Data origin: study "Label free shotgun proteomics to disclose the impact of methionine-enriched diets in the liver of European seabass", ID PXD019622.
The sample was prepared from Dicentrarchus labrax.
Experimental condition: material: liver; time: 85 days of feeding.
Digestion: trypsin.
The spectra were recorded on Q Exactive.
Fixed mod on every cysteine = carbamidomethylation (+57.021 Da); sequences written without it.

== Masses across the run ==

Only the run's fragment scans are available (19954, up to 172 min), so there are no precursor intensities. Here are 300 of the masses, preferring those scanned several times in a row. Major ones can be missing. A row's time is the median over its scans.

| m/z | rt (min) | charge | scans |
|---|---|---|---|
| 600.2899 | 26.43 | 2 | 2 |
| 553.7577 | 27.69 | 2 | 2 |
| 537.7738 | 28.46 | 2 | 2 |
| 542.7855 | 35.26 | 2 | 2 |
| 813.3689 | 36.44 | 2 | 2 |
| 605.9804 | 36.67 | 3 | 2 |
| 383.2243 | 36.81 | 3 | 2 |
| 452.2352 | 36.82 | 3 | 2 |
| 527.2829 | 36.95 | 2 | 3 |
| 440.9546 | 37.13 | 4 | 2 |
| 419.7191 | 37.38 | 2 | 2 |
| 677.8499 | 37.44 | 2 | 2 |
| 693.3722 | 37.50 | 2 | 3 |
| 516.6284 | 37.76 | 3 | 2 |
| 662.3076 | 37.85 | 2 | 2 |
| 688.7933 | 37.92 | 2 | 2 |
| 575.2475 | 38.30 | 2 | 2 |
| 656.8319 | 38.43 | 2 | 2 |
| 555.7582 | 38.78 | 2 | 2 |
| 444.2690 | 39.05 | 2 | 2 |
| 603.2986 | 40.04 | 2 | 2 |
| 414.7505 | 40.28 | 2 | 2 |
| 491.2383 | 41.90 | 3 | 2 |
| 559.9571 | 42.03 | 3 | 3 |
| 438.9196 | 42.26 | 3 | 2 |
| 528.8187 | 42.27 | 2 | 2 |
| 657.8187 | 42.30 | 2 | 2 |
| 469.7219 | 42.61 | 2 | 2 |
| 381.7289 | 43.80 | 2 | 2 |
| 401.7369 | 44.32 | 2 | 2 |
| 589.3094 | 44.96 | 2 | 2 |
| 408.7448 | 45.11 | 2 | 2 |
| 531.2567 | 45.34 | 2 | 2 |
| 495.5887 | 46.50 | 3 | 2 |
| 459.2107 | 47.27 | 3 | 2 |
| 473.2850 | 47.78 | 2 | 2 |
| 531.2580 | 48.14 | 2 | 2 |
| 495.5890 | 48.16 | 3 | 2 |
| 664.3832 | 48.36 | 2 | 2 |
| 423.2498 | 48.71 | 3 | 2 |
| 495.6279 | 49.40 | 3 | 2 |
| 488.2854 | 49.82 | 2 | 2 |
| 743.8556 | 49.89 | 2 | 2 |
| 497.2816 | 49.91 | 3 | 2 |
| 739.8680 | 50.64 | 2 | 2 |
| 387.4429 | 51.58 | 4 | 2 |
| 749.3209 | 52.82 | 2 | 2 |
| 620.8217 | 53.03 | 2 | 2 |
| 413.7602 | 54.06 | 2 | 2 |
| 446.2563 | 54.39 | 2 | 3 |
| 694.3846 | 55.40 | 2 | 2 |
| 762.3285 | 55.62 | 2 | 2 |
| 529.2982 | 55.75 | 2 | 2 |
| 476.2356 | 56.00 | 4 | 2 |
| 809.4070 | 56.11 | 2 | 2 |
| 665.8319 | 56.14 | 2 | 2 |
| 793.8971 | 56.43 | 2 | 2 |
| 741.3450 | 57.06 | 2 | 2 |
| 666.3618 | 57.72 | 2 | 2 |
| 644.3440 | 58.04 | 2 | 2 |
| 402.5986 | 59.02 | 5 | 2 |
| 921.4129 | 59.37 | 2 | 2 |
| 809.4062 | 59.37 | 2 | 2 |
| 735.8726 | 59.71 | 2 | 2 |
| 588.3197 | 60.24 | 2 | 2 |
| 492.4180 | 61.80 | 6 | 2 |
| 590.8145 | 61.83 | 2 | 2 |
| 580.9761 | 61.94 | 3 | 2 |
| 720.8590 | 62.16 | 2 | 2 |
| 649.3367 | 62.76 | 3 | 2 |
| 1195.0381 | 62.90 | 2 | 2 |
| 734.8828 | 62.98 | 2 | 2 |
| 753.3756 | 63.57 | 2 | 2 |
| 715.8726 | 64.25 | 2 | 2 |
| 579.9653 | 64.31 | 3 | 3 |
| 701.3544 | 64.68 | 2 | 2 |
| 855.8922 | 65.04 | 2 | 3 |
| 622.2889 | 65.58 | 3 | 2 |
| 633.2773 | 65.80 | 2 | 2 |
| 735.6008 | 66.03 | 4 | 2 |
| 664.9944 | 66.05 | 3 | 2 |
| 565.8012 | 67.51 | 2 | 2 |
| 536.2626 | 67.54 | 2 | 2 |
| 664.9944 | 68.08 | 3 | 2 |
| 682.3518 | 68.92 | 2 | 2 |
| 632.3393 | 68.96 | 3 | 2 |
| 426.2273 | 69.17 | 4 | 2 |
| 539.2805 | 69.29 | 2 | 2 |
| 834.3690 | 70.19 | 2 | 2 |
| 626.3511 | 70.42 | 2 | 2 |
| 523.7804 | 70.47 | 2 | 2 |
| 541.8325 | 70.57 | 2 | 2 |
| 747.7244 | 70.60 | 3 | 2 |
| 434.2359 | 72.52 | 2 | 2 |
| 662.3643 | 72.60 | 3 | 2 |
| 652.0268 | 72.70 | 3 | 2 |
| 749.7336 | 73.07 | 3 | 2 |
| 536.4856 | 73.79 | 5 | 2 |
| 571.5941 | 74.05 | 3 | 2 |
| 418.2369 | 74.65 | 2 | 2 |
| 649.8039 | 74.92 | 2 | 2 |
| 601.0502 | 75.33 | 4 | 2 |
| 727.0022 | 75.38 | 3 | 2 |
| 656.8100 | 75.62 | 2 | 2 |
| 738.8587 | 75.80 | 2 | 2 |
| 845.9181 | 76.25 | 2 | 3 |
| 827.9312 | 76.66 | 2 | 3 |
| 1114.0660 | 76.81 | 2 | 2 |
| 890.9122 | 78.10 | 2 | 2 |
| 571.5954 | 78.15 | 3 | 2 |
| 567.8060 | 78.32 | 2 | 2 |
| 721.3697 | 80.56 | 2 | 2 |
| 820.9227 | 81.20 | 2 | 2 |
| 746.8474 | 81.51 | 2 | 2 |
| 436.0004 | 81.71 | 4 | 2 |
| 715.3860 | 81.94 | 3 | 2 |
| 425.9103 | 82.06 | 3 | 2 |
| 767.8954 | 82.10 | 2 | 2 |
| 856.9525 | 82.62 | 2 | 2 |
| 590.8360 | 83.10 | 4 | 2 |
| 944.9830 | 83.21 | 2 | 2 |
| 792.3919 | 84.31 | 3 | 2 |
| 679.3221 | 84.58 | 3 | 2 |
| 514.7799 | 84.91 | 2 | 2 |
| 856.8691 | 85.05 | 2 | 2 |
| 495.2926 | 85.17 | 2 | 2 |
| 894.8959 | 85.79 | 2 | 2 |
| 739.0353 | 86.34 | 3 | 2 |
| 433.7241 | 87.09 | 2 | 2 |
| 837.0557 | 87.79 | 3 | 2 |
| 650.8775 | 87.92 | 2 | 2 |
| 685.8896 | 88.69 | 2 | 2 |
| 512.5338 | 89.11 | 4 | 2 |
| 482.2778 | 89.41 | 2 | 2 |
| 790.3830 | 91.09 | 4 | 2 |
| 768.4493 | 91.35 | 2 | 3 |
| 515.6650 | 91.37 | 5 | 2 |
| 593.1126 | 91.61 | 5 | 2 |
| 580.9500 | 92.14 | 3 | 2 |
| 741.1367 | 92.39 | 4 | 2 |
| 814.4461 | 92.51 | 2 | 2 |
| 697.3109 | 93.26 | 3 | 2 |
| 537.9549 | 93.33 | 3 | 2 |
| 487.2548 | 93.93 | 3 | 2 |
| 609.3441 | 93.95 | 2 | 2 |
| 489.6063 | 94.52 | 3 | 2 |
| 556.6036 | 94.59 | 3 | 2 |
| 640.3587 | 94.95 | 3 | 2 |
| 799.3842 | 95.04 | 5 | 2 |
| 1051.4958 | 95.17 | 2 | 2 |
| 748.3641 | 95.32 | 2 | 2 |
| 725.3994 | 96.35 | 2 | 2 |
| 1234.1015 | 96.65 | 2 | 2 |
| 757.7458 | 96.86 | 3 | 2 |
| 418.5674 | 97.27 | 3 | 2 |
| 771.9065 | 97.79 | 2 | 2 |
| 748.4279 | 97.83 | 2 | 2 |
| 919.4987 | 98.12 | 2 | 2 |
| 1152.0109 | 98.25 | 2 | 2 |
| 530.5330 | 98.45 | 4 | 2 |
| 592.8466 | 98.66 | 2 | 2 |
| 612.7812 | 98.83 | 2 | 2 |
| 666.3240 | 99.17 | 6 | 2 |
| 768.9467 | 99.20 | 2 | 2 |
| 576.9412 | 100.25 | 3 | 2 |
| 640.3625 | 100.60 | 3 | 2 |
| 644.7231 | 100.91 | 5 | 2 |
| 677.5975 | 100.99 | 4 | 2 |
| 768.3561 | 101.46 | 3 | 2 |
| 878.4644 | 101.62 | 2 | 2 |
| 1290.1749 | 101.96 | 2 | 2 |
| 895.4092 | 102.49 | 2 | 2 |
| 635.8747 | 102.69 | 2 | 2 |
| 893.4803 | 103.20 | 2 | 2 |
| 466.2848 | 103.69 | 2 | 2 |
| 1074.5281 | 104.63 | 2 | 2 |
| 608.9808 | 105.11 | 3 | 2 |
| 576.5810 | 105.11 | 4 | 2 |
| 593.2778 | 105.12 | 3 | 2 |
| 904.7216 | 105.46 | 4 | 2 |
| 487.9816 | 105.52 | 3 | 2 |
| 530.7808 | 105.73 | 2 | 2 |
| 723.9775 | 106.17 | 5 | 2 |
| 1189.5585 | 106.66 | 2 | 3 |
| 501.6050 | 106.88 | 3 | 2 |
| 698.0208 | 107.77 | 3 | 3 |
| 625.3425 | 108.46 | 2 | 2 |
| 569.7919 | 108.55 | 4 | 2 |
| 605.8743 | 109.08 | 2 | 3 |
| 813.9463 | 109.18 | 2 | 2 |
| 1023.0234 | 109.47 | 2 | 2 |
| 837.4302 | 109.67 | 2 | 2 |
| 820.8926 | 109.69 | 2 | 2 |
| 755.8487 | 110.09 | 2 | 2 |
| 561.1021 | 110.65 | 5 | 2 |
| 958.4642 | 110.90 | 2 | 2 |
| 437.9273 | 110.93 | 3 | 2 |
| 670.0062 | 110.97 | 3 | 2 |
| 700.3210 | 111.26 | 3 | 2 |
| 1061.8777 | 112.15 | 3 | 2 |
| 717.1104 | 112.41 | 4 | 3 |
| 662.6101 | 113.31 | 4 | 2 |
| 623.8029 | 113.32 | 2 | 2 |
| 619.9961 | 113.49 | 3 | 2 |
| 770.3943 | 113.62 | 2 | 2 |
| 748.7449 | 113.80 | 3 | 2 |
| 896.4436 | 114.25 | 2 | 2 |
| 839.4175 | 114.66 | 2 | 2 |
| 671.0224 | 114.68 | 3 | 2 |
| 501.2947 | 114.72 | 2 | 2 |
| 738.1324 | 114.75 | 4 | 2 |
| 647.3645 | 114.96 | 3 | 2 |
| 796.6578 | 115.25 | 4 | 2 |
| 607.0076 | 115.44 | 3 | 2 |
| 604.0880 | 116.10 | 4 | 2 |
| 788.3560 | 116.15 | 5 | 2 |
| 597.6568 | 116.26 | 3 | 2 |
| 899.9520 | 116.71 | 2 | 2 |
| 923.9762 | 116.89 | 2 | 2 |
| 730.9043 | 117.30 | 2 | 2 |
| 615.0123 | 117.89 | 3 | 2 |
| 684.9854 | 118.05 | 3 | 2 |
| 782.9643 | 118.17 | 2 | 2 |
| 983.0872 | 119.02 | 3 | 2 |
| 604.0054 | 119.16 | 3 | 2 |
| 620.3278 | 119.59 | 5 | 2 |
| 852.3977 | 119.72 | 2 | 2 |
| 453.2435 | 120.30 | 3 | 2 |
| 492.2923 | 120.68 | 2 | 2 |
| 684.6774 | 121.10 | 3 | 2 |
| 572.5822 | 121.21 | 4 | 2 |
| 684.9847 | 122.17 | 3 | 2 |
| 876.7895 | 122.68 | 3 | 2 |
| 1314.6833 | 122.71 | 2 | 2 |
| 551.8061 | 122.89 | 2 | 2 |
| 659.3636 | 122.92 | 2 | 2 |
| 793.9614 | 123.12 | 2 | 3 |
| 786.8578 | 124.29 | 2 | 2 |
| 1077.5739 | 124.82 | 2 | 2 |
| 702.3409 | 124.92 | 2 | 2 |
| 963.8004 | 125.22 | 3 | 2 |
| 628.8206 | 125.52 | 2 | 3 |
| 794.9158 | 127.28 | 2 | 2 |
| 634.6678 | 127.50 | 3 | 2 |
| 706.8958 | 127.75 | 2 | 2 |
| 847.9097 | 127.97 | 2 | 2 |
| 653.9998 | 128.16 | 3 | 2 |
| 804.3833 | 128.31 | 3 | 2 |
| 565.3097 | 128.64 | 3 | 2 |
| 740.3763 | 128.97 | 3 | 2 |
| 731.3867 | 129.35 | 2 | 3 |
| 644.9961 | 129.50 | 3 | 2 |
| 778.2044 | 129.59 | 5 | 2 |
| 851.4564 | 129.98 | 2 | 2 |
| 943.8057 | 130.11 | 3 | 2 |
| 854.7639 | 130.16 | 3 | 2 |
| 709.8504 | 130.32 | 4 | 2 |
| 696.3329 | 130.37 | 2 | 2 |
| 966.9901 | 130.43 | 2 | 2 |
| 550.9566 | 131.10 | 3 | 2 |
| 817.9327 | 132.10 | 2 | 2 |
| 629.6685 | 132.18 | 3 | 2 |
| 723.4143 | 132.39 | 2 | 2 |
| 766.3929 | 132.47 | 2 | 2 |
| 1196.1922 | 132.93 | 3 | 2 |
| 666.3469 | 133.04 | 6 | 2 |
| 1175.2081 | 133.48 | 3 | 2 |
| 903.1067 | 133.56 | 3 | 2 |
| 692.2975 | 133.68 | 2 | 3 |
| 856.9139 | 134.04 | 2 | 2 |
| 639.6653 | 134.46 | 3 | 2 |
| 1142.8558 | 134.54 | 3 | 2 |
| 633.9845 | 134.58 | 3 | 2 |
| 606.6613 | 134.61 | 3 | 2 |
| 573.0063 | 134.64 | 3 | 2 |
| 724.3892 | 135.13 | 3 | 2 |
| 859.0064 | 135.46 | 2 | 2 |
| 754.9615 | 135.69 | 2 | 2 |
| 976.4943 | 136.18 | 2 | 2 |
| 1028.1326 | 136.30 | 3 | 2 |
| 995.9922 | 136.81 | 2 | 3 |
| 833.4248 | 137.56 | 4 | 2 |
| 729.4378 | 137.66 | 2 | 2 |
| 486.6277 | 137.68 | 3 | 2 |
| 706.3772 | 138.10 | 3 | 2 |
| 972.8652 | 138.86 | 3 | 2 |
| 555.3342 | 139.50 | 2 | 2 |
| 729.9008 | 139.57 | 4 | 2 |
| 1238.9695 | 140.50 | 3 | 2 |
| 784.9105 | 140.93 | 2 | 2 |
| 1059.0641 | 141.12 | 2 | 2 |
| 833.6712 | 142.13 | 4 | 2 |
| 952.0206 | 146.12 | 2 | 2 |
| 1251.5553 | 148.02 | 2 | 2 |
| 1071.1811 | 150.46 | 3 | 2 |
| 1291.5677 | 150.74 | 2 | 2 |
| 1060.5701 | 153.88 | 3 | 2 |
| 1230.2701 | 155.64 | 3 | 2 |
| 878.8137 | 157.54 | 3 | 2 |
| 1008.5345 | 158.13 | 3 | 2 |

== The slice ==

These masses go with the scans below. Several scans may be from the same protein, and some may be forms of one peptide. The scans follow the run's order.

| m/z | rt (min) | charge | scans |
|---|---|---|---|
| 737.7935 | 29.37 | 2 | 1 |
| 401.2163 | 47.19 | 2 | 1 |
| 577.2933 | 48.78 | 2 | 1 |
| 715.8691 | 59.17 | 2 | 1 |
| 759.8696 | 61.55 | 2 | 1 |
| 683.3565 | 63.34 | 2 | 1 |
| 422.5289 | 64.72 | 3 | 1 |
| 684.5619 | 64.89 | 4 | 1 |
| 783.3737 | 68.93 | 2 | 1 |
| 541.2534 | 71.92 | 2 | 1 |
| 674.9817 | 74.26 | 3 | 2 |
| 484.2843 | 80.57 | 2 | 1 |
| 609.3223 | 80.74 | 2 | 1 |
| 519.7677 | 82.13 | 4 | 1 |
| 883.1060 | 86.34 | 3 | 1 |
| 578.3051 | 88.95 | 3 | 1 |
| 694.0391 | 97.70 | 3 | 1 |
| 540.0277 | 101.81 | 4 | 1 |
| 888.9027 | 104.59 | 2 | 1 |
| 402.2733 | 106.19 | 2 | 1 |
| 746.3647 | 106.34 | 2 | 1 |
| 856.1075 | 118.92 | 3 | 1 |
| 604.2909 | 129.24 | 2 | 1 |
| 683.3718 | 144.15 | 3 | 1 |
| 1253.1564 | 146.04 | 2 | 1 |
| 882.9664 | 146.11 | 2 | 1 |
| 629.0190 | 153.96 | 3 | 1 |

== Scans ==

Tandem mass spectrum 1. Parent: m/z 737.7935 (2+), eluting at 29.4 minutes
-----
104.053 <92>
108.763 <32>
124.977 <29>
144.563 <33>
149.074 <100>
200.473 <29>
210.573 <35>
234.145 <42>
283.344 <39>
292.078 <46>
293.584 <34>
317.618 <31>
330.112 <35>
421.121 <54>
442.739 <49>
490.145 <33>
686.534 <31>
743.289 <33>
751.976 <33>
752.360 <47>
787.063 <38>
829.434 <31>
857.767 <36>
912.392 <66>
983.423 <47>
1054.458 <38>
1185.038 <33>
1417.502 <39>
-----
Top candidate: MCEAACSMNSVSK [99%]
Source protein: Regulator of microtubule dynamics protein 2 (LOC127379365, A0A8C4FA86)
Peaks accounted for: {"y2": 234.145, "y7": 752.360, "y8": 912.392, "y9": 983.423, "y10": 1054.458, "b2": 292.078, "b3": 421.121, "Imm-M": 104.053}

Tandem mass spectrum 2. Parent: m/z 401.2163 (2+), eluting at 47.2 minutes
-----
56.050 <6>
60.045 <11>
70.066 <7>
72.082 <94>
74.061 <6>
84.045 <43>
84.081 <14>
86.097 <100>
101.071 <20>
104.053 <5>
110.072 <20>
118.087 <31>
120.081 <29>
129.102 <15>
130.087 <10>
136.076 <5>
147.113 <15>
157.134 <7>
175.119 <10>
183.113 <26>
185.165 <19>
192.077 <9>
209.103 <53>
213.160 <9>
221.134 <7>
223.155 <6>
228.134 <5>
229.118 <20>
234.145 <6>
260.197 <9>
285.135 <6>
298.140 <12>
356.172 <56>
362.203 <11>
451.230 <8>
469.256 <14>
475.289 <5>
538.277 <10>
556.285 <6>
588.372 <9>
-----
Top candidate: AHFLSQV [80%] / something else [20%]
Source protein: Methionine aminopeptidase (metap1, A0A8P4KGT7), if the peptide is right
Peaks accounted for: {"y1": 118.087, "b2": 209.103, "b3": 356.172, "b4": 469.256, "b5": 556.285, "y2-H2O": 228.134, "y2-NH3": 229.118, "b5-H2O": 538.277, "int(HF)": 285.135, "Imm-S": 60.045, "Imm-V": 72.082, "Imm-Q-NH3": 84.045, "Imm-L/I": 86.097, "Imm-Q": 101.071, "Imm-H": 110.072, "Imm-F": 120.081}

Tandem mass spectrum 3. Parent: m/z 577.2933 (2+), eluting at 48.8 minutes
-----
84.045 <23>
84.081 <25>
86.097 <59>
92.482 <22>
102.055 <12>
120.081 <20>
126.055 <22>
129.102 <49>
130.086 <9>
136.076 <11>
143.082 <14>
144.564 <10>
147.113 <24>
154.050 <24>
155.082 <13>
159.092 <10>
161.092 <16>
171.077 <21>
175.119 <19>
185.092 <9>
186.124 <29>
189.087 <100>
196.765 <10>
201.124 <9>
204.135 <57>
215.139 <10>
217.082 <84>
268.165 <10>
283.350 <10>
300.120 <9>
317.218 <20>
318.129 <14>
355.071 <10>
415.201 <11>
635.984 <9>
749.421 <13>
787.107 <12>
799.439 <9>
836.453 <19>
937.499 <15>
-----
Top candidate: SETSSMTLIGK [99%]
Source protein: Vesicle-fusing ATPase (A0A8C4I641)
Peaks accounted for: {"y1": 147.113, "y2": 204.135, "y3": 317.218, "y7": 749.421, "y8": 836.453, "y9": 937.499, "b2": 217.082, "b3": 318.129, "y1-H2O": 129.102, "y1-NH3": 130.086, "y2-H2O": 186.124, "b3-H2O": 300.120, "a2": 189.087, "int(TL)": 215.139, "Imm-E-H2O": 84.045, "Imm-K-NH3": 84.081, "Imm-L/I": 86.097, "Imm-E": 102.055}

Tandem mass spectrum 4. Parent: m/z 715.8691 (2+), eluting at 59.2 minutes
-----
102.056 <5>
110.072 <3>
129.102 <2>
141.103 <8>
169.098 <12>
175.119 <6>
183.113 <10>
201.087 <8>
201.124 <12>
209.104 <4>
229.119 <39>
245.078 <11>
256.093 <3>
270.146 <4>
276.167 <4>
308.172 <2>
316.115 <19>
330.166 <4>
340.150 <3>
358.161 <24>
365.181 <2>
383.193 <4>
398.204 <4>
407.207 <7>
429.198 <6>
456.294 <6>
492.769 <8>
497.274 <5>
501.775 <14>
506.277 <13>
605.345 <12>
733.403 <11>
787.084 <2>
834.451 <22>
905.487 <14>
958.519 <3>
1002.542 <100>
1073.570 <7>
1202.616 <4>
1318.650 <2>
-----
Top candidate: LDEAPATQVVMTR [99%]
Source protein: Pyruvate dehydrogenase E1 component subunit alpha (pdha1a, A0A8C4E3L1)
Peaks accounted for: {"y1": 175.119, "y2": 276.167, "y3": 407.207, "y4": 506.277, "y5": 605.345, "y6": 733.403, "y7": 834.451, "y8": 905.487, "y9": 1002.542, "y9++": 501.775, "y10": 1073.570, "y11": 1202.616, "b2": 229.119, "b3": 358.161, "b4": 429.198, "y9-H2O++": 492.769, "b3-H2O": 340.150, "a2": 201.124, "a3": 330.166, "int(AP-CO)": 141.103, "int(AP)": 169.098, "int(EA)": 201.087, "int(DE)": 245.078, "int(PAT)": 270.146, "int(DEA)": 316.115, "int(PATQ)": 398.204, "int(PATQV)": 497.274, "Imm-E": 102.056}

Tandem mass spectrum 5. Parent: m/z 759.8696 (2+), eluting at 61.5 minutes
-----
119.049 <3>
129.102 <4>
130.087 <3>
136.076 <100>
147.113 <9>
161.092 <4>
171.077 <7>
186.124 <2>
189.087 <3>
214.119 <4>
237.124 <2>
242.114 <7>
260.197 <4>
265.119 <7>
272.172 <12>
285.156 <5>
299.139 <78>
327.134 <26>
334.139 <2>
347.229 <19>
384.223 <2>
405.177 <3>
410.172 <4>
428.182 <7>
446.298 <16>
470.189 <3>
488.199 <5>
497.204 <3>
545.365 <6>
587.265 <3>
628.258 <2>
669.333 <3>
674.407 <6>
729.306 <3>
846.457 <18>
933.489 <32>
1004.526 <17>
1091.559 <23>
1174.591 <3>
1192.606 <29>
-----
Top candidate: YYTSASGDEVVSLK [99%]
Source protein: Heat shock protein 90, alpha (cytosolic), class A member 1, tandem duplicate 2 (hsp90aa1.2, A0A8C4DEJ3)
Peaks accounted for: {"y1": 147.113, "y2": 260.197, "y3": 347.229, "y4": 446.298, "y5": 545.365, "y6": 674.407, "y8": 846.457, "y9": 933.489, "y10": 1004.526, "y11": 1091.559, "y12": 1192.606, "b2": 327.134, "b3": 428.182, "y1-H2O": 129.102, "y1-NH3": 130.087, "y12-H2O": 1174.591, "y13-H2O++": 669.333, "b3-H2O": 410.172, "b4-H2O": 497.204, "a2": 299.139, "int(TS-CO)": 161.092, "int(TS-H2O)": 171.077, "int(TS)": 189.087, "int(YT-CO)": 237.124, "int(YT)": 265.119, "Imm-Y": 136.076}

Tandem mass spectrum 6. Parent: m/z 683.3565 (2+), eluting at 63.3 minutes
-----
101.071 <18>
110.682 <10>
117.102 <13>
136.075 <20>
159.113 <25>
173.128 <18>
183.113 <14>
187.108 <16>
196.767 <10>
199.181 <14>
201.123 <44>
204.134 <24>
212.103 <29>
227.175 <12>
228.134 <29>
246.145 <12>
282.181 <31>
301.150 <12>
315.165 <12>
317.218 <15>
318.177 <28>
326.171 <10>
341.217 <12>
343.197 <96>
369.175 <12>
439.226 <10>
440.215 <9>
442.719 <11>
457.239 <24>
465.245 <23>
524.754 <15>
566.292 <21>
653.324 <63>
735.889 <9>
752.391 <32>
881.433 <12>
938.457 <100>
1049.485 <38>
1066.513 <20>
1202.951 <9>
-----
Top candidate: LSVQGEVSTFNGK [99%]
Source protein: Malectin (mlec, A0A8C4F1E5)
Peaks accounted for: {"y2": 204.134, "y3": 318.177, "y4": 465.245, "y5": 566.292, "y6": 653.324, "y7": 752.391, "y8": 881.433, "y9": 938.457, "y10": 1066.513, "b2": 201.123, "y2-NH3": 187.108, "y3-NH3": 301.150, "y10-NH3": 1049.485, "y10-H2O++": 524.754, "b2-H2O": 183.113, "b3-H2O": 282.181, "a2": 173.128, "int(VQ)": 228.134, "int(SVQ)": 315.165, "Imm-Q": 101.071}

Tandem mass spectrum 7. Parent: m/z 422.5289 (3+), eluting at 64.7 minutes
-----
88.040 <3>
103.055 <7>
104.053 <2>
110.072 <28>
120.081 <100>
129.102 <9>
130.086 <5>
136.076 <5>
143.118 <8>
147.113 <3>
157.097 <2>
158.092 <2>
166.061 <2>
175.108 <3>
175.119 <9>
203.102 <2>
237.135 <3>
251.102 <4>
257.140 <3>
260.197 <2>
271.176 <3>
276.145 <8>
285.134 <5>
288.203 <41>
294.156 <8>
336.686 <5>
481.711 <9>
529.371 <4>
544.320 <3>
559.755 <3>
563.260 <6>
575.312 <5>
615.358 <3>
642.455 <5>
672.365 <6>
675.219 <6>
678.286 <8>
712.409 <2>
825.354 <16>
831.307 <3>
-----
Top candidate: FGVHFDCDIR [99%]
Source protein: RNA 3'-terminal phosphate cyclase (rtca, A0A8P4GJZ1)
Peaks accounted for: {"y1": 175.119, "y2": 288.203, "y4": 563.260, "y5": 678.286, "y6": 825.354, "y7++": 481.711, "y9++": 559.755, "y1-NH3": 158.092, "y2-NH3": 271.176, "int(GV-CO)": 129.102, "int(GV)": 157.097, "int(VH)": 237.135, "int(HF-CO)": 257.140, "int(HF)": 285.134, "int(GVH)": 294.156, "Imm-D": 88.040, "Imm-H": 110.072, "Imm-F": 120.081}

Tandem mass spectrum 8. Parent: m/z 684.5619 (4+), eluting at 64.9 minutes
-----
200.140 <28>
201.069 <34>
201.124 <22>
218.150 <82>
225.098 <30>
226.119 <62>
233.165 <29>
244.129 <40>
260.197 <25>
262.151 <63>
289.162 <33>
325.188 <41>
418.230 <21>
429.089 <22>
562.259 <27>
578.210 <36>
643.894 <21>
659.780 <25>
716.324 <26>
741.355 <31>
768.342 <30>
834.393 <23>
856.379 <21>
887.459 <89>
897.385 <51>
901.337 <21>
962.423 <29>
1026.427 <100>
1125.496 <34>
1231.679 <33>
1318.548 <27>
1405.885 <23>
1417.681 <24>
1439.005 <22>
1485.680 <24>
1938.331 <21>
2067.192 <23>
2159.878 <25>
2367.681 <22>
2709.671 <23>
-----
Top candidate: MDKEETRDWILPSDYDHADAEAK [90%]
Source protein: Calumenin b (calub, A0A8C4IGT2)
Peaks accounted for: {"y2": 218.150, "y4": 418.230, "y7": 741.355, "y8": 856.379, "y12": 1318.548, "y12++": 659.780, "y13++": 716.324, "b11": 1417.681, "y2-H2O": 200.140, "y2-NH3": 201.124, "int(PSDYD)": 578.210}

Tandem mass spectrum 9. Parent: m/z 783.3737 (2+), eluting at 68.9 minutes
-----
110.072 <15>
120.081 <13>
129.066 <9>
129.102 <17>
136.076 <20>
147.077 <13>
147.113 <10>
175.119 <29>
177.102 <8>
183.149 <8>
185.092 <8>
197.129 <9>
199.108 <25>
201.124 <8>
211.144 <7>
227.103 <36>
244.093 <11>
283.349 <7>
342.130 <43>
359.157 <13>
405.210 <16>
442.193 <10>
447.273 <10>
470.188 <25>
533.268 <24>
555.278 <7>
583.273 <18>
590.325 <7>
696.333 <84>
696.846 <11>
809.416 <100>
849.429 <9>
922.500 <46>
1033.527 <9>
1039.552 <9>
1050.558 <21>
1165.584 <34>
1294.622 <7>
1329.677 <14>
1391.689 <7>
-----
Top candidate: SSPEDQILYQTER [99%]
Source protein: Malectin (mlec, A0A8C4F1E5)
Peaks accounted for: {"y1": 175.119, "y3": 405.210, "y4": 533.268, "y5": 696.333, "y6": 809.416, "y7": 922.500, "y8": 1050.558, "y9": 1165.584, "y10": 1294.622, "y11": 1391.689, "y8-NH3": 1033.527, "a2": 147.077, "int(SP)": 185.092, "int(PE-CO)": 199.108, "int(PE)": 227.103, "int(DQ)": 244.093, "int(PED)": 342.130, "int(QTE)": 359.157, "int(PEDQ)": 470.188, "int(PEDQI)": 583.273, "Imm-Y": 136.076}

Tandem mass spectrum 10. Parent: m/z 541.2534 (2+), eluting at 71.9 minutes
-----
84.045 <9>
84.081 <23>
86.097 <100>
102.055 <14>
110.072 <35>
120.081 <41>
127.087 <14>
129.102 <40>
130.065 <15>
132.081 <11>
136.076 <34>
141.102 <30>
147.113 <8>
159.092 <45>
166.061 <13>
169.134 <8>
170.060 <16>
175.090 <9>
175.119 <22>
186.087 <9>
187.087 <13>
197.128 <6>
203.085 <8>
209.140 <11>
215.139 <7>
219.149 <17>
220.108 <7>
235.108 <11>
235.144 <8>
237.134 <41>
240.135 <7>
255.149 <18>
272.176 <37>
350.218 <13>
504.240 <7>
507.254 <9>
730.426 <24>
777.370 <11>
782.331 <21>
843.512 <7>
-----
Top candidate: WIYDDVDR [90%]
Source protein: Calumenin b (calub, A0A8C4IGT2)
Peaks accounted for: {"y1": 175.119, "y4": 504.240, "y6": 782.331, "a2": 272.176, "Imm-L/I": 86.097, "Imm-Y": 136.076, "Imm-W": 159.092}

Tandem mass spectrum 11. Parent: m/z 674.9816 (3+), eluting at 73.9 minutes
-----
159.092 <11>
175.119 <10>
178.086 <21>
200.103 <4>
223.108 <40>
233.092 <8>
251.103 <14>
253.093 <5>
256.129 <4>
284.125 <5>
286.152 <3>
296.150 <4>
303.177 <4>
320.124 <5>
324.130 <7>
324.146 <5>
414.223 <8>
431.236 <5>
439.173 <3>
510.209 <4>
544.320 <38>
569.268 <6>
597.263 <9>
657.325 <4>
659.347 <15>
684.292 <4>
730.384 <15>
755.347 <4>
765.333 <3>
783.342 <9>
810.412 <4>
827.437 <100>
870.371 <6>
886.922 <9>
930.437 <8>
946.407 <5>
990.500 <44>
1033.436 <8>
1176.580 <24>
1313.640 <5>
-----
Top candidate: none found

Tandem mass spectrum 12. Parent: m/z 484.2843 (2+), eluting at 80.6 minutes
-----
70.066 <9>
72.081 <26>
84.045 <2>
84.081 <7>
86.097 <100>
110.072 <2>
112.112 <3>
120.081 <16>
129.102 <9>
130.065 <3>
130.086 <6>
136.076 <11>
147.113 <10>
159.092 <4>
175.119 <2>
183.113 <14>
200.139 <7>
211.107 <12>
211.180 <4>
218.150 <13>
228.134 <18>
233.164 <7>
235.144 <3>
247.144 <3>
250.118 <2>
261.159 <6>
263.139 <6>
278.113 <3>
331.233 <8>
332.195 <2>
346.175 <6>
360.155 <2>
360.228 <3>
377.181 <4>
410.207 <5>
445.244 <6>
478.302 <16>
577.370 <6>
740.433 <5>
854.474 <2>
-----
Top candidate: LNYVFLAK [99%]
Source protein: Regulator of microtubule dynamics protein 2 (LOC127379365, A0A8C4FA86)
Peaks accounted for: {"y1": 147.113, "y2": 218.150, "y3": 331.233, "y4": 478.302, "y5": 577.370, "y6": 740.433, "y7": 854.474, "b2": 228.134, "y1-H2O": 129.102, "y1-NH3": 130.086, "b2-NH3": 211.107, "a2": 200.139, "int(FL-CO)": 233.164, "int(YV-CO)": 235.144, "int(VF)": 247.144, "int(NY-CO)": 250.118, "int(FL)": 261.159, "int(YV)": 263.139, "int(NY)": 278.113, "int(FLA)": 332.195, "int(VFL)": 360.228, "int(NYV)": 377.181, "int(YVF)": 410.207, "Imm-V": 72.081, "Imm-K-NH3": 84.081, "Imm-L/I": 86.097, "Imm-F": 120.081, "Imm-Y": 136.076}

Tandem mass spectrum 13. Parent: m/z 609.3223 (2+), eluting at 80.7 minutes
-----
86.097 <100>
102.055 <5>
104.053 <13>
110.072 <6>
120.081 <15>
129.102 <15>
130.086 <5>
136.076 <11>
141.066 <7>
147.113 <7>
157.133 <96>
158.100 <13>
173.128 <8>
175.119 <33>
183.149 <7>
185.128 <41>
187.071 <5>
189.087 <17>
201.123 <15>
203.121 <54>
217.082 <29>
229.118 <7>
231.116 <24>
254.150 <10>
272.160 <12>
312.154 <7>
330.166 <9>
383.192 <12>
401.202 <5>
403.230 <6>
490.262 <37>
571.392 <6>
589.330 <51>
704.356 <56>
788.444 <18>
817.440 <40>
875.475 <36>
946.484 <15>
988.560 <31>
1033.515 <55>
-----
Top candidate: ALSELDVSLDR [99%]
Source protein: glutathione transferase (A0A8C4FF60)
Peaks accounted for: {"y1": 175.119, "y3": 403.230, "y4": 490.262, "y5": 589.330, "y6": 704.356, "y7": 817.440, "y8": 946.484, "y9": 1033.515, "b2": 185.128, "b3": 272.160, "b4": 401.202, "b3-H2O": 254.150, "b4-H2O": 383.192, "a2": 157.133, "int(LS-CO)": 173.128, "int(SE-CO)": 189.087, "int(LS)": 201.123, "int(SE)": 217.082, "int(LD)": 229.118, "int(LSE-H2O)": 312.154, "int(LSE)": 330.166, "Imm-L/I": 86.097, "Imm-E": 102.055}

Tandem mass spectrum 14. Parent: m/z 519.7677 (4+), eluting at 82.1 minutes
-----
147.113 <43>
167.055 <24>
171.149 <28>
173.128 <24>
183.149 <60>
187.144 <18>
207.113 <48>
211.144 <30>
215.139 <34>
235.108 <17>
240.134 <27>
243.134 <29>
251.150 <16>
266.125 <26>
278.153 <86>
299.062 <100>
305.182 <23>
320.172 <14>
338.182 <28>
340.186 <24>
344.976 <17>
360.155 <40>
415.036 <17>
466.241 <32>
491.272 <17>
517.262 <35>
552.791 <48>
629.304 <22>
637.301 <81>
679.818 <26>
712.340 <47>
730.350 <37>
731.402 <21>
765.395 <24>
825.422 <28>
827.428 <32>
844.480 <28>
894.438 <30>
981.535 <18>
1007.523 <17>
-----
Top candidate: SLHQYTLEPLEKPFDMK [99%]
Source protein: Coatomer subunit gamma (copg2, A0A8C4I4I6)
Peaks accounted for: {"y1": 147.113, "y2": 278.153, "y5": 637.301, "y6": 765.395, "y7": 894.438, "y8": 1007.523, "y9++": 552.791, "b3": 338.182, "b4": 466.241, "b5": 629.304, "b6": 730.350, "b3-H2O": 320.172, "b6-H2O": 712.340, "b7-H2O": 825.422, "a2": 173.128, "int(PL-CO)": 183.149, "int(TL-CO)": 187.144, "int(PL)": 211.144, "int(TL)": 215.139, "int(LE)": 243.134, "int(LH)": 251.150, "int(HQ)": 266.125, "int(LEP)": 340.186, "int(PFD)": 360.155}

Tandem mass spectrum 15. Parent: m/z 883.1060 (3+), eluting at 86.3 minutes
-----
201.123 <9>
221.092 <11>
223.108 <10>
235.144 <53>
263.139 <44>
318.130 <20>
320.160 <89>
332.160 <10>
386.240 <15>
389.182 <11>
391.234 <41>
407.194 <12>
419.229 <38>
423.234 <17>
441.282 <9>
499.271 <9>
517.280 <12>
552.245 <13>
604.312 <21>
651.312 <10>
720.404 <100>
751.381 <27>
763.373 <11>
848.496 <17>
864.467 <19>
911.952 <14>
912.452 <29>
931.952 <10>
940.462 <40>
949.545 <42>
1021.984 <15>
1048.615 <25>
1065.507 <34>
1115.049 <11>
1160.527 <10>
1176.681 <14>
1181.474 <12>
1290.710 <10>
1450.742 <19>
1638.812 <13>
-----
Top candidate: VYGVVSYGPSGMCNQVTKPTVFTR [99%]
Source protein: Peptidase S1 domain-containing protein (LOC127369341, A0A8P4GE74)
Peaks accounted for: {"y3": 423.234, "y6": 720.404, "y7": 848.496, "y8": 949.545, "y9": 1048.615, "y10": 1176.681, "y11": 1290.710, "y12": 1450.742, "y14": 1638.812, "y16++": 911.952, "y17++": 940.462, "y18++": 1021.984, "y19++": 1065.507, "y20++": 1115.049, "b2": 263.139, "b3": 320.160, "b4": 419.229, "y17-NH3++": 931.952, "a2": 235.144, "a4": 391.234, "int(VT)": 201.123, "int(YG)": 221.092, "int(VSYG)": 407.194, "y16++ isotope": 912.452}

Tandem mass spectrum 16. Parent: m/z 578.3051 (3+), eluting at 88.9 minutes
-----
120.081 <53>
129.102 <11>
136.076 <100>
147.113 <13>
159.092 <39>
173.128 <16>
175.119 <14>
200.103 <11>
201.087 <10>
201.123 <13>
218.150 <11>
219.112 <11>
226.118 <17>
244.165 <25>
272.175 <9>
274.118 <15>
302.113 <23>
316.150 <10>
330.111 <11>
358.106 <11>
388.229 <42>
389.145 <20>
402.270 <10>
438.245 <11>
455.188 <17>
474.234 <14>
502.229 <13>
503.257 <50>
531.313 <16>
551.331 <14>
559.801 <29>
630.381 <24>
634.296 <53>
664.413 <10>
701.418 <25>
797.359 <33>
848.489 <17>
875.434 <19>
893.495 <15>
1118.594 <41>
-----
Top candidate: LSDWIPQNDLLGHPK [99%]
Source protein: UDP-glucuronosyltransferase (A0A8C4IFW2)
Peaks accounted for: {"y1": 147.113, "y2": 244.165, "y4": 438.245, "y5": 551.331, "y6": 664.413, "y10": 1118.594, "y10++": 559.801, "b2": 201.123, "b3": 316.150, "b4": 502.229, "y1-H2O": 129.102, "a2": 173.128, "a4": 474.234, "int(SDW)": 389.145, "int(PQND)": 455.188, "Imm-W": 159.092}

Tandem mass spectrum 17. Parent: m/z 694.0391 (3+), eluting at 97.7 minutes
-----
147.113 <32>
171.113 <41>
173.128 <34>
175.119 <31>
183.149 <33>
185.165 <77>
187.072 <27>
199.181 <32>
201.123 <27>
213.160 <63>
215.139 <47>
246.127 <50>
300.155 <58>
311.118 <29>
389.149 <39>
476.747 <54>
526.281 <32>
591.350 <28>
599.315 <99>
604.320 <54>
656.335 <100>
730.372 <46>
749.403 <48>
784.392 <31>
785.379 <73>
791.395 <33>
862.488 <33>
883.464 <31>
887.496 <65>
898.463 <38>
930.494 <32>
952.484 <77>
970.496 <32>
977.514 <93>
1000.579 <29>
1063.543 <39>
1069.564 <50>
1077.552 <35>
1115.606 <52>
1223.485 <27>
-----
Top candidate: NSDRTPLVSVLLEGPPNSGK [90%]
Source protein: Vesicle-fusing ATPase (A0A8C4I641)
Peaks accounted for: {"y1": 147.113, "y6": 599.315, "y7": 656.335, "y8": 785.379, "y9": 898.463, "b7": 784.392, "b8": 883.464, "b9": 970.496, "b10": 1069.564, "b9-H2O": 952.484, "b9-H2O++": 476.747, "b10-H2O++": 526.281, "int(LEG)": 300.155}

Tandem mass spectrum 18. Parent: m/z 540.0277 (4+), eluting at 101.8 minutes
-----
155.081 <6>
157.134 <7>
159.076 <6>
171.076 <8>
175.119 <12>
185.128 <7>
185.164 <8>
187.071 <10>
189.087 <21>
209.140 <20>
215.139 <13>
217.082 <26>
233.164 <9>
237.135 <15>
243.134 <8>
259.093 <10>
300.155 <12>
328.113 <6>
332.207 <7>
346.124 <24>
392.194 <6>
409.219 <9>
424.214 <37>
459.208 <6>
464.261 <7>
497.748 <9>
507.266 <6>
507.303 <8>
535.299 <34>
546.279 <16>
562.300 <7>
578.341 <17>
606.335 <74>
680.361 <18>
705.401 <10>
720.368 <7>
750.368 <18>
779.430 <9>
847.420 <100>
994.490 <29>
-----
Top candidate: HVLGGAAVSEEIFPGFHFSR [99%]
Source protein: Pyridine nucleotide-disulfide oxidoreductase domain-containing protein 2 (pyroxd2, A0A8C4GTB2)
Peaks accounted for: {"y1": 175.119, "y3": 409.219, "y4": 546.279, "y6": 750.368, "y7": 847.420, "y7++": 424.214, "y8": 994.490, "y8++": 497.748, "b2": 237.135, "b5": 464.261, "b6": 535.299, "b7": 606.335, "b8": 705.401, "y3-NH3": 392.194, "b3-H2O": 332.207, "a2": 209.140, "a6": 507.303, "a7": 578.341, "int(PG)": 155.081, "int(SE-CO)": 189.087, "int(EI-CO)": 215.139, "int(SE)": 217.082, "int(EI)": 243.134, "int(EE)": 259.093, "int(SEE-H2O)": 328.113, "int(SEE)": 346.124, "int(SEEI)": 459.208}

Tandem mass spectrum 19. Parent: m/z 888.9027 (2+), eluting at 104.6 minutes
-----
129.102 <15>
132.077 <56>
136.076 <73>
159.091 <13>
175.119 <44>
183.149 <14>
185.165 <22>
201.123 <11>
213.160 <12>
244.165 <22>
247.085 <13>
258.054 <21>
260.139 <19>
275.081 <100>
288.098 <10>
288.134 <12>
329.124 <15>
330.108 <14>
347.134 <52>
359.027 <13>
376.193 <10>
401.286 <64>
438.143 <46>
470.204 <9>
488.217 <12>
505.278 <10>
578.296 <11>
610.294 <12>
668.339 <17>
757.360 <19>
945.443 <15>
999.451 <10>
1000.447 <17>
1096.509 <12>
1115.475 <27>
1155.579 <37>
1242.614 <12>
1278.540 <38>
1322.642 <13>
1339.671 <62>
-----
Top candidate: NCYPSPLNYYNFPK [99%]
Source protein: Methionine aminopeptidase (metap1, A0A8P4KGT7)
Peaks accounted for: {"y2": 244.165, "y4": 505.278, "y5": 668.339, "y7": 945.443, "y9": 1155.579, "y9++": 578.296, "y10": 1242.614, "y11": 1339.671, "b2": 275.081, "b3": 438.143, "y1-H2O": 129.102, "y11-NH3": 1322.642, "b2-NH3": 258.054, "a2": 247.085, "Imm-Y": 136.076}

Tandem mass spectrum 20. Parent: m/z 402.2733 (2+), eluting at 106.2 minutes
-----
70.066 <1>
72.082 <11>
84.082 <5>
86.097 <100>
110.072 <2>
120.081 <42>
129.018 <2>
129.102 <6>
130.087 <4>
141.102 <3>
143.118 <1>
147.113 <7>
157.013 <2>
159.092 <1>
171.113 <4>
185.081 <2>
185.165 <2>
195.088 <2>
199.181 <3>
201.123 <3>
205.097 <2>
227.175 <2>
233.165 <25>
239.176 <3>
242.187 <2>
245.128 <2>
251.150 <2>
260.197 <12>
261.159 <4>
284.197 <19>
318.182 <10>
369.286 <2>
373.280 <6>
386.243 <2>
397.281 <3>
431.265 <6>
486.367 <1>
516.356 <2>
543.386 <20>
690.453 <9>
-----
Top candidate: LFGLLIK [99%]
Source protein: Vesicle-fusing ATPase (A0A8C4I641)
Peaks accounted for: {"y1": 147.113, "y2": 260.197, "y3": 373.280, "y4": 486.367, "y5": 543.386, "y6": 690.453, "b2": 261.159, "b3": 318.182, "b4": 431.265, "y1-H2O": 129.102, "y1-NH3": 130.087, "y2-H2O": 242.187, "a2": 233.165, "int(GL-CO)": 143.118, "int(GL)": 171.113, "int(LL-CO)": 199.181, "int(FG)": 205.097, "int(LL)": 227.175, "int(GLL)": 284.197, "int(GLLI)": 397.281, "Imm-K-NH3": 84.082, "Imm-L/I": 86.097, "Imm-F": 120.081}

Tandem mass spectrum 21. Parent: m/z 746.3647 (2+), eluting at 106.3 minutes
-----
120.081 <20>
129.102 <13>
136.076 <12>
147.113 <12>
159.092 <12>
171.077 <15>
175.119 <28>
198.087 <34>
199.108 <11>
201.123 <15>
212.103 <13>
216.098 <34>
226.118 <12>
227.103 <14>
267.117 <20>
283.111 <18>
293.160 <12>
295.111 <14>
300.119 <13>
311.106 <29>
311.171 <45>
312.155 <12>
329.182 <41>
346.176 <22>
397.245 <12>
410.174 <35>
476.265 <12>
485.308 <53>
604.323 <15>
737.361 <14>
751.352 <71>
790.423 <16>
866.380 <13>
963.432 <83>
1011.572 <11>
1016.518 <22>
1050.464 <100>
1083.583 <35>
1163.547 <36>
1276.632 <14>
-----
Top candidate: QSLISPDWNFER [99%]
Source protein: Vesicle-fusing ATPase (A0A8C4I641)
Peaks accounted for: {"y1": 175.119, "y5": 751.352, "y6": 866.380, "y7": 963.432, "y8": 1050.464, "y9": 1163.547, "y10": 1276.632, "b2": 216.098, "b3": 329.182, "b2-H2O": 198.087, "b3-H2O": 311.171, "b3-NH3": 312.155, "parent-H2O++": 737.361, "int(SL)": 201.123, "int(SPD)": 300.119, "Imm-F": 120.081, "Imm-W": 159.092}

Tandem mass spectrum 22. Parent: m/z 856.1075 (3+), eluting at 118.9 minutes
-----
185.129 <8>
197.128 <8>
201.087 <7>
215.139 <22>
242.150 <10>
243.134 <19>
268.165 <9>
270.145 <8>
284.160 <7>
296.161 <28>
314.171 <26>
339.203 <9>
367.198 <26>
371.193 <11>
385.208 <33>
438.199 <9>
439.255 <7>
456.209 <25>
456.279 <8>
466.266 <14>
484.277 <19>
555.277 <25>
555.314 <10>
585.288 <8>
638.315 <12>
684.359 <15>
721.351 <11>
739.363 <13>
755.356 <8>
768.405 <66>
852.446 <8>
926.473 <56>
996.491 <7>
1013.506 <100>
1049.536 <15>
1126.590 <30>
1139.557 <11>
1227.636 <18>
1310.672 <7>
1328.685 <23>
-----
Top candidate: ELAAVAEPATGEVTTLSASPSYFVR [99%]
Source protein: Perilipin (plin3, A0A8P4KHG9)
Peaks accounted for: {"y6": 768.405, "y8": 926.473, "y9": 1013.506, "y10": 1126.590, "y11": 1227.636, "y12": 1328.685, "b2": 243.134, "b3": 314.171, "b4": 385.208, "b5": 484.277, "b6": 555.314, "b7": 684.359, "b9": 852.446, "b12": 1139.557, "y12-H2O": 1310.672, "b3-H2O": 296.161, "b4-H2O": 367.198, "b5-H2O": 466.266, "a2": 215.139, "a5": 456.279, "int(LA)": 185.129, "int(AE)": 201.087, "int(AAV)": 242.150, "int(PAT)": 270.145, "int(AVAE)": 371.193, "int(PATGE)": 456.209, "int(PATGEV)": 555.277}

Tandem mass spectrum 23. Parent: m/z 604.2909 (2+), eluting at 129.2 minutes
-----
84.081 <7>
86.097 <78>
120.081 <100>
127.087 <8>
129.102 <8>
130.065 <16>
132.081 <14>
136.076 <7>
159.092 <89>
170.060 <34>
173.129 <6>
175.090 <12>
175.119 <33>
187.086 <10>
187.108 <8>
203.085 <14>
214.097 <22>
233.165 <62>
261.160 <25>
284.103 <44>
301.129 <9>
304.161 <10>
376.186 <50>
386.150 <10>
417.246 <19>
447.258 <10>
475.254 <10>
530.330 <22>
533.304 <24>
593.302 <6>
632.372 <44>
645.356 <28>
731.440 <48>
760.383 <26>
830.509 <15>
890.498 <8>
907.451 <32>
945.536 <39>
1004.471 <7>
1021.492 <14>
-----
Top candidate: WNFDDLLER [99%]
Source protein: Developmentally-regulated GTP-binding protein 1 (drg1, A0A8C4H4C9)
Peaks accounted for: {"y1": 175.119, "y2": 304.161, "y3": 417.246, "y4": 530.330, "y5": 645.356, "y6": 760.383, "y7": 907.451, "y8": 1021.492, "b2": 301.129, "y8-NH3": 1004.471, "b2-NH3": 284.103, "Imm-L/I": 86.097, "Imm-F": 120.081, "Imm-W": 159.092}
Looks chimeric with: FLDVVVSALSR (2+, m/z 603.35): b2 261.160, b3 376.186, b4 475.254, y5 533.304, y6 632.372, y7 731.440, y8 830.509, y9 945.536

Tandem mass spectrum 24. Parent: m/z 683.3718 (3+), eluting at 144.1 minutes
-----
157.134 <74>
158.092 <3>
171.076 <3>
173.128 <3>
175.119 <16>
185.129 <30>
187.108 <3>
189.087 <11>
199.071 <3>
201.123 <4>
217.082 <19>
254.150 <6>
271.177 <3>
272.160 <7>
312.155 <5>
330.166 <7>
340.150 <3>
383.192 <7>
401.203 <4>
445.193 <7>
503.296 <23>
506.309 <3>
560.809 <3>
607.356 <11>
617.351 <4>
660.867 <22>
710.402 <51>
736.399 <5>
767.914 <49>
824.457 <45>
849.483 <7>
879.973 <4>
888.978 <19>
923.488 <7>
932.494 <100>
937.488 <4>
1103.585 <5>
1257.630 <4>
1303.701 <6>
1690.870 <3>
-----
Compared with scan 13, this peptide measures about 830.46 Da heavier. Recurring here: that scan's b2, b3, b4 and y1.
Top candidate: ALSELDVSLDRLETAFLR [99%]
Source protein: glutathione transferase (A0A8C4FF60)
Peaks accounted for: {"y1": 175.119, "y4": 506.309, "y5": 607.356, "y6": 736.399, "y7": 849.483, "y8++": 503.296, "y9++": 560.809, "y10++": 617.351, "y11++": 660.867, "y12++": 710.402, "y13++": 767.914, "y14++": 824.457, "y15++": 888.978, "y16++": 932.494, "b2": 185.129, "b3": 272.160, "b4": 401.203, "y1-NH3": 158.092, "y2-NH3": 271.177, "y9-NH3": 1103.585, "y11-NH3": 1303.701, "y15-H2O++": 879.973, "y16-H2O++": 923.488, "b3-H2O": 254.150, "b4-H2O": 383.192, "a2": 157.134, "int(LS-CO)": 173.128, "int(VS)": 187.108, "int(SE-CO)": 189.087, "int(SE-H2O)": 199.071, "int(LS)": 201.123, "int(SE)": 217.082, "int(LSE-H2O)": 312.155, "int(LSE)": 330.166, "int(SELD)": 445.193}

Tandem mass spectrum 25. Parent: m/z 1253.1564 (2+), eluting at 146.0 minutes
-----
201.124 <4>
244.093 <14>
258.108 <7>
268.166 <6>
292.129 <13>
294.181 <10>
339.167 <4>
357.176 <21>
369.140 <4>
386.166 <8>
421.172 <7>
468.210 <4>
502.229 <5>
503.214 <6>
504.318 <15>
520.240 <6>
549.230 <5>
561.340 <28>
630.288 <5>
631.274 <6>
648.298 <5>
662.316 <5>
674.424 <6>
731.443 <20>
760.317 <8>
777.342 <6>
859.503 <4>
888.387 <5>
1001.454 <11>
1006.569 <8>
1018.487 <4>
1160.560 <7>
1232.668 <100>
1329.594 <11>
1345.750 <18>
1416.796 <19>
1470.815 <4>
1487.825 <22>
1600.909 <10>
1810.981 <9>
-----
Top candidate: QDIYQEQLAAIPEFQGLGPLFK [99%]
Source protein: Coatomer subunit gamma (copg2, A0A8C4I4I6)
Peaks accounted for: {"y2": 294.181, "y4": 504.318, "y5": 561.340, "y6": 674.424, "y7": 731.443, "y8": 859.503, "y9": 1006.569, "y11": 1232.668, "y12": 1345.750, "y13": 1416.796, "y14": 1487.825, "y15": 1600.909, "b2": 244.093, "b3": 357.176, "b4": 520.240, "b5": 648.298, "b6": 777.342, "b8": 1018.487, "b10": 1160.560, "b3-H2O": 339.167, "b4-H2O": 502.229, "b4-NH3": 503.214, "b5-H2O": 630.288, "b5-NH3": 631.274, "b6-NH3": 760.317, "b8-NH3": 1001.454, "int(QE)": 258.108, "int(LGP)": 268.166, "int(YQ)": 292.129, "int(QEQ)": 386.166, "int(YQE)": 421.172, "int(YQEQ)": 549.230}

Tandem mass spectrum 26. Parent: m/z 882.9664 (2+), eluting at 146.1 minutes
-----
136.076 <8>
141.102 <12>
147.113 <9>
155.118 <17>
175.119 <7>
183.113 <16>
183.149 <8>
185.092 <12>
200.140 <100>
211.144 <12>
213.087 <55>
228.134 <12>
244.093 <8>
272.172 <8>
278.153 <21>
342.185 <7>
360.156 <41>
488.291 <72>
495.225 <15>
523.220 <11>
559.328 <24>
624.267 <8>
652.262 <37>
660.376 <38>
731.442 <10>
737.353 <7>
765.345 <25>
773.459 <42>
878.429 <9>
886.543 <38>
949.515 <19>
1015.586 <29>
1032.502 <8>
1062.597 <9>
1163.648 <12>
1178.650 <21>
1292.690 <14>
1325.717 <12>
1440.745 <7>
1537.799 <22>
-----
Top candidate: NIPDFYEIITAPIMK [99%]
Source protein: Pyridine nucleotide-disulfide oxidoreductase domain-containing protein 2 (pyroxd2, A0A8C4GTB2)
Peaks accounted for: {"y1": 147.113, "y2": 278.153, "y4": 488.291, "y5": 559.328, "y6": 660.376, "y7": 773.459, "y8": 886.543, "y9": 1015.586, "y10": 1178.650, "y11": 1325.717, "y12": 1440.745, "y13": 1537.799, "b2": 228.134, "a2": 200.140, "int(IP-CO)": 183.149, "int(PD-CO)": 185.092, "int(IP)": 211.144, "int(PD)": 213.087, "int(PIM)": 342.185, "int(PDF)": 360.156, "int(PDFY)": 523.220, "int(PDFYE)": 652.262, "int(PDFYEI)": 765.345, "Imm-Y": 136.076}

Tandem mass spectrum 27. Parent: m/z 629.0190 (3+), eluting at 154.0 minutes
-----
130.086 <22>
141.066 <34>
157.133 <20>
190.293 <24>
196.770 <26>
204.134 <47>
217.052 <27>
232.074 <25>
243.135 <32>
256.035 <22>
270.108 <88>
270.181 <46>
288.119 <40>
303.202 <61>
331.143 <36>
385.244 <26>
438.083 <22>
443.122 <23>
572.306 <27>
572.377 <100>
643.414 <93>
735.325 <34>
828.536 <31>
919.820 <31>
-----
Top candidate: GTEIVVCAVEALAGLVVGK [90%]
Source protein: Mitochondrial enolase superfamily member 1 (ENOSF1, E6ZJ39)
Peaks accounted for: {"y2": 204.134, "y3": 303.202, "y6": 572.377, "y7": 643.414, "b3": 288.119, "y1-NH3": 130.086, "y4-NH3": 385.244, "b2-H2O": 141.066, "b3-H2O": 270.108, "int(CA)": 232.074, "int(EI)": 243.135, "int(GLV)": 270.181, "int(VCA)": 331.143}

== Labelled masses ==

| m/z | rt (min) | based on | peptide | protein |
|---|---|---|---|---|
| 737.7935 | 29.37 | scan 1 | MCEAACSMNSVSK | Regulator of microtubule dynamics protein 2 (A0A8C4FA86) |
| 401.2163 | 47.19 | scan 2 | AHFLSQV (uncertain) | metap1, if the peptide is right |
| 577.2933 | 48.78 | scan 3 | SETSSMTLIGK | Vesicle-fusing ATPase (A0A8C4I641) |
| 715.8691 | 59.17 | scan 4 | LDEAPATQVVMTR | pdha1a |
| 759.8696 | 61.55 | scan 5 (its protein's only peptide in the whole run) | YYTSASGDEVVSLK | hsp90aa1.2 (rests on one peptide) |
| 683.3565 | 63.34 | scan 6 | LSVQGEVSTFNGK | mlec |
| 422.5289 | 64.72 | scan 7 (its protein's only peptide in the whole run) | FGVHFDCDIR | rtca (rests on one peptide) |
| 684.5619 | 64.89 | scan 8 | MDKEETRDWILPSDYDHADAEAK | calub |
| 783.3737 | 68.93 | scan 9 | SSPEDQILYQTER | mlec |
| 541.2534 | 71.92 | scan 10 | WIYDDVDR | calub |
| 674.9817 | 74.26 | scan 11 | not assigned | - |
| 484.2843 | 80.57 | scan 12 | LNYVFLAK | Regulator of microtubule dynamics protein 2 (A0A8C4FA86) |
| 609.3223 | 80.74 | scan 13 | ALSELDVSLDR | glutathione transferase (A0A8C4FF60) |
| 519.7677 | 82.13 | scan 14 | SLHQYTLEPLEKPFDMK | copg2 |
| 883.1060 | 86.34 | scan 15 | VYGVVSYGPSGMCNQVTKPTVFTR | Peptidase S1 domain-containing protein (A0A8P4GE74) |
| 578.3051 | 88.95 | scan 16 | LSDWIPQNDLLGHPK | UDP-glucuronosyltransferase (A0A8C4IFW2) |
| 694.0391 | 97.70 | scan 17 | NSDRTPLVSVLLEGPPNSGK | Vesicle-fusing ATPase (A0A8C4I641) |
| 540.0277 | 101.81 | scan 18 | HVLGGAAVSEEIFPGFHFSR | pyroxd2 |
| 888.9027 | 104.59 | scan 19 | NCYPSPLNYYNFPK | metap1 |
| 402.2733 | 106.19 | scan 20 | LFGLLIK | Vesicle-fusing ATPase (A0A8C4I641) |
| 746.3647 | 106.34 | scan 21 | QSLISPDWNFER | Vesicle-fusing ATPase (A0A8C4I641) |
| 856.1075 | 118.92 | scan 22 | ELAAVAEPATGEVTTLSASPSYFVR | plin3 |
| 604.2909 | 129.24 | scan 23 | WNFDDLLER | drg1 |
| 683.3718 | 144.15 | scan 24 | ALSELDVSLDRLETAFLR | glutathione transferase (A0A8C4FF60) |
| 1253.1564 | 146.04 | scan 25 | QDIYQEQLAAIPEFQGLGPLFK | copg2 |
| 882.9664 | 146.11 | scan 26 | NIPDFYEIITAPIMK | pyroxd2 |
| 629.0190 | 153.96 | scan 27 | GTEIVVCAVEALAGLVVGK | ENOSF1 |

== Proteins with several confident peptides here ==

- Scans 1 and 12: 2 peptides of Regulator of microtubule dynamics protein 2 (LOC127379365, A0A8C4FA86). These scans cover residues 359-366 and 380-392 of its 410 residues.
- Scans 3, 17, 20 and 21: 4 peptides of Vesicle-fusing ATPase (A0A8C4I641). These scans cover residues 143-149, 187-197, 205-216 and 529-548 of its 856 residues.
- Scans 6 and 9: 2 peptides of Malectin (mlec, A0A8C4F1E5). These scans cover residues 75-87 and 162-174 of its 282 residues.
- Scans 8 and 10: 2 peptides of Calumenin b (calub, A0A8C4IGT2). These scans cover residues 104-111 and 249-271 of its 315 residues.
- Scans 13 and 24: 2 peptides of glutathione transferase (A0A8C4FF60). These scans cover residues 141-158 of its 253 residues.
- Scans 14 and 25: 2 peptides of Coatomer subunit gamma (copg2, A0A8C4I4I6). These scans cover residues 611-627 and 660-681 of its 923 residues.
- Scans 18 and 26: 2 peptides of Pyridine nucleotide-disulfide oxidoreductase domain-containing protein 2 (pyroxd2, A0A8C4GTB2). These scans cover residues 66-85 and 214-228 of its 578 residues.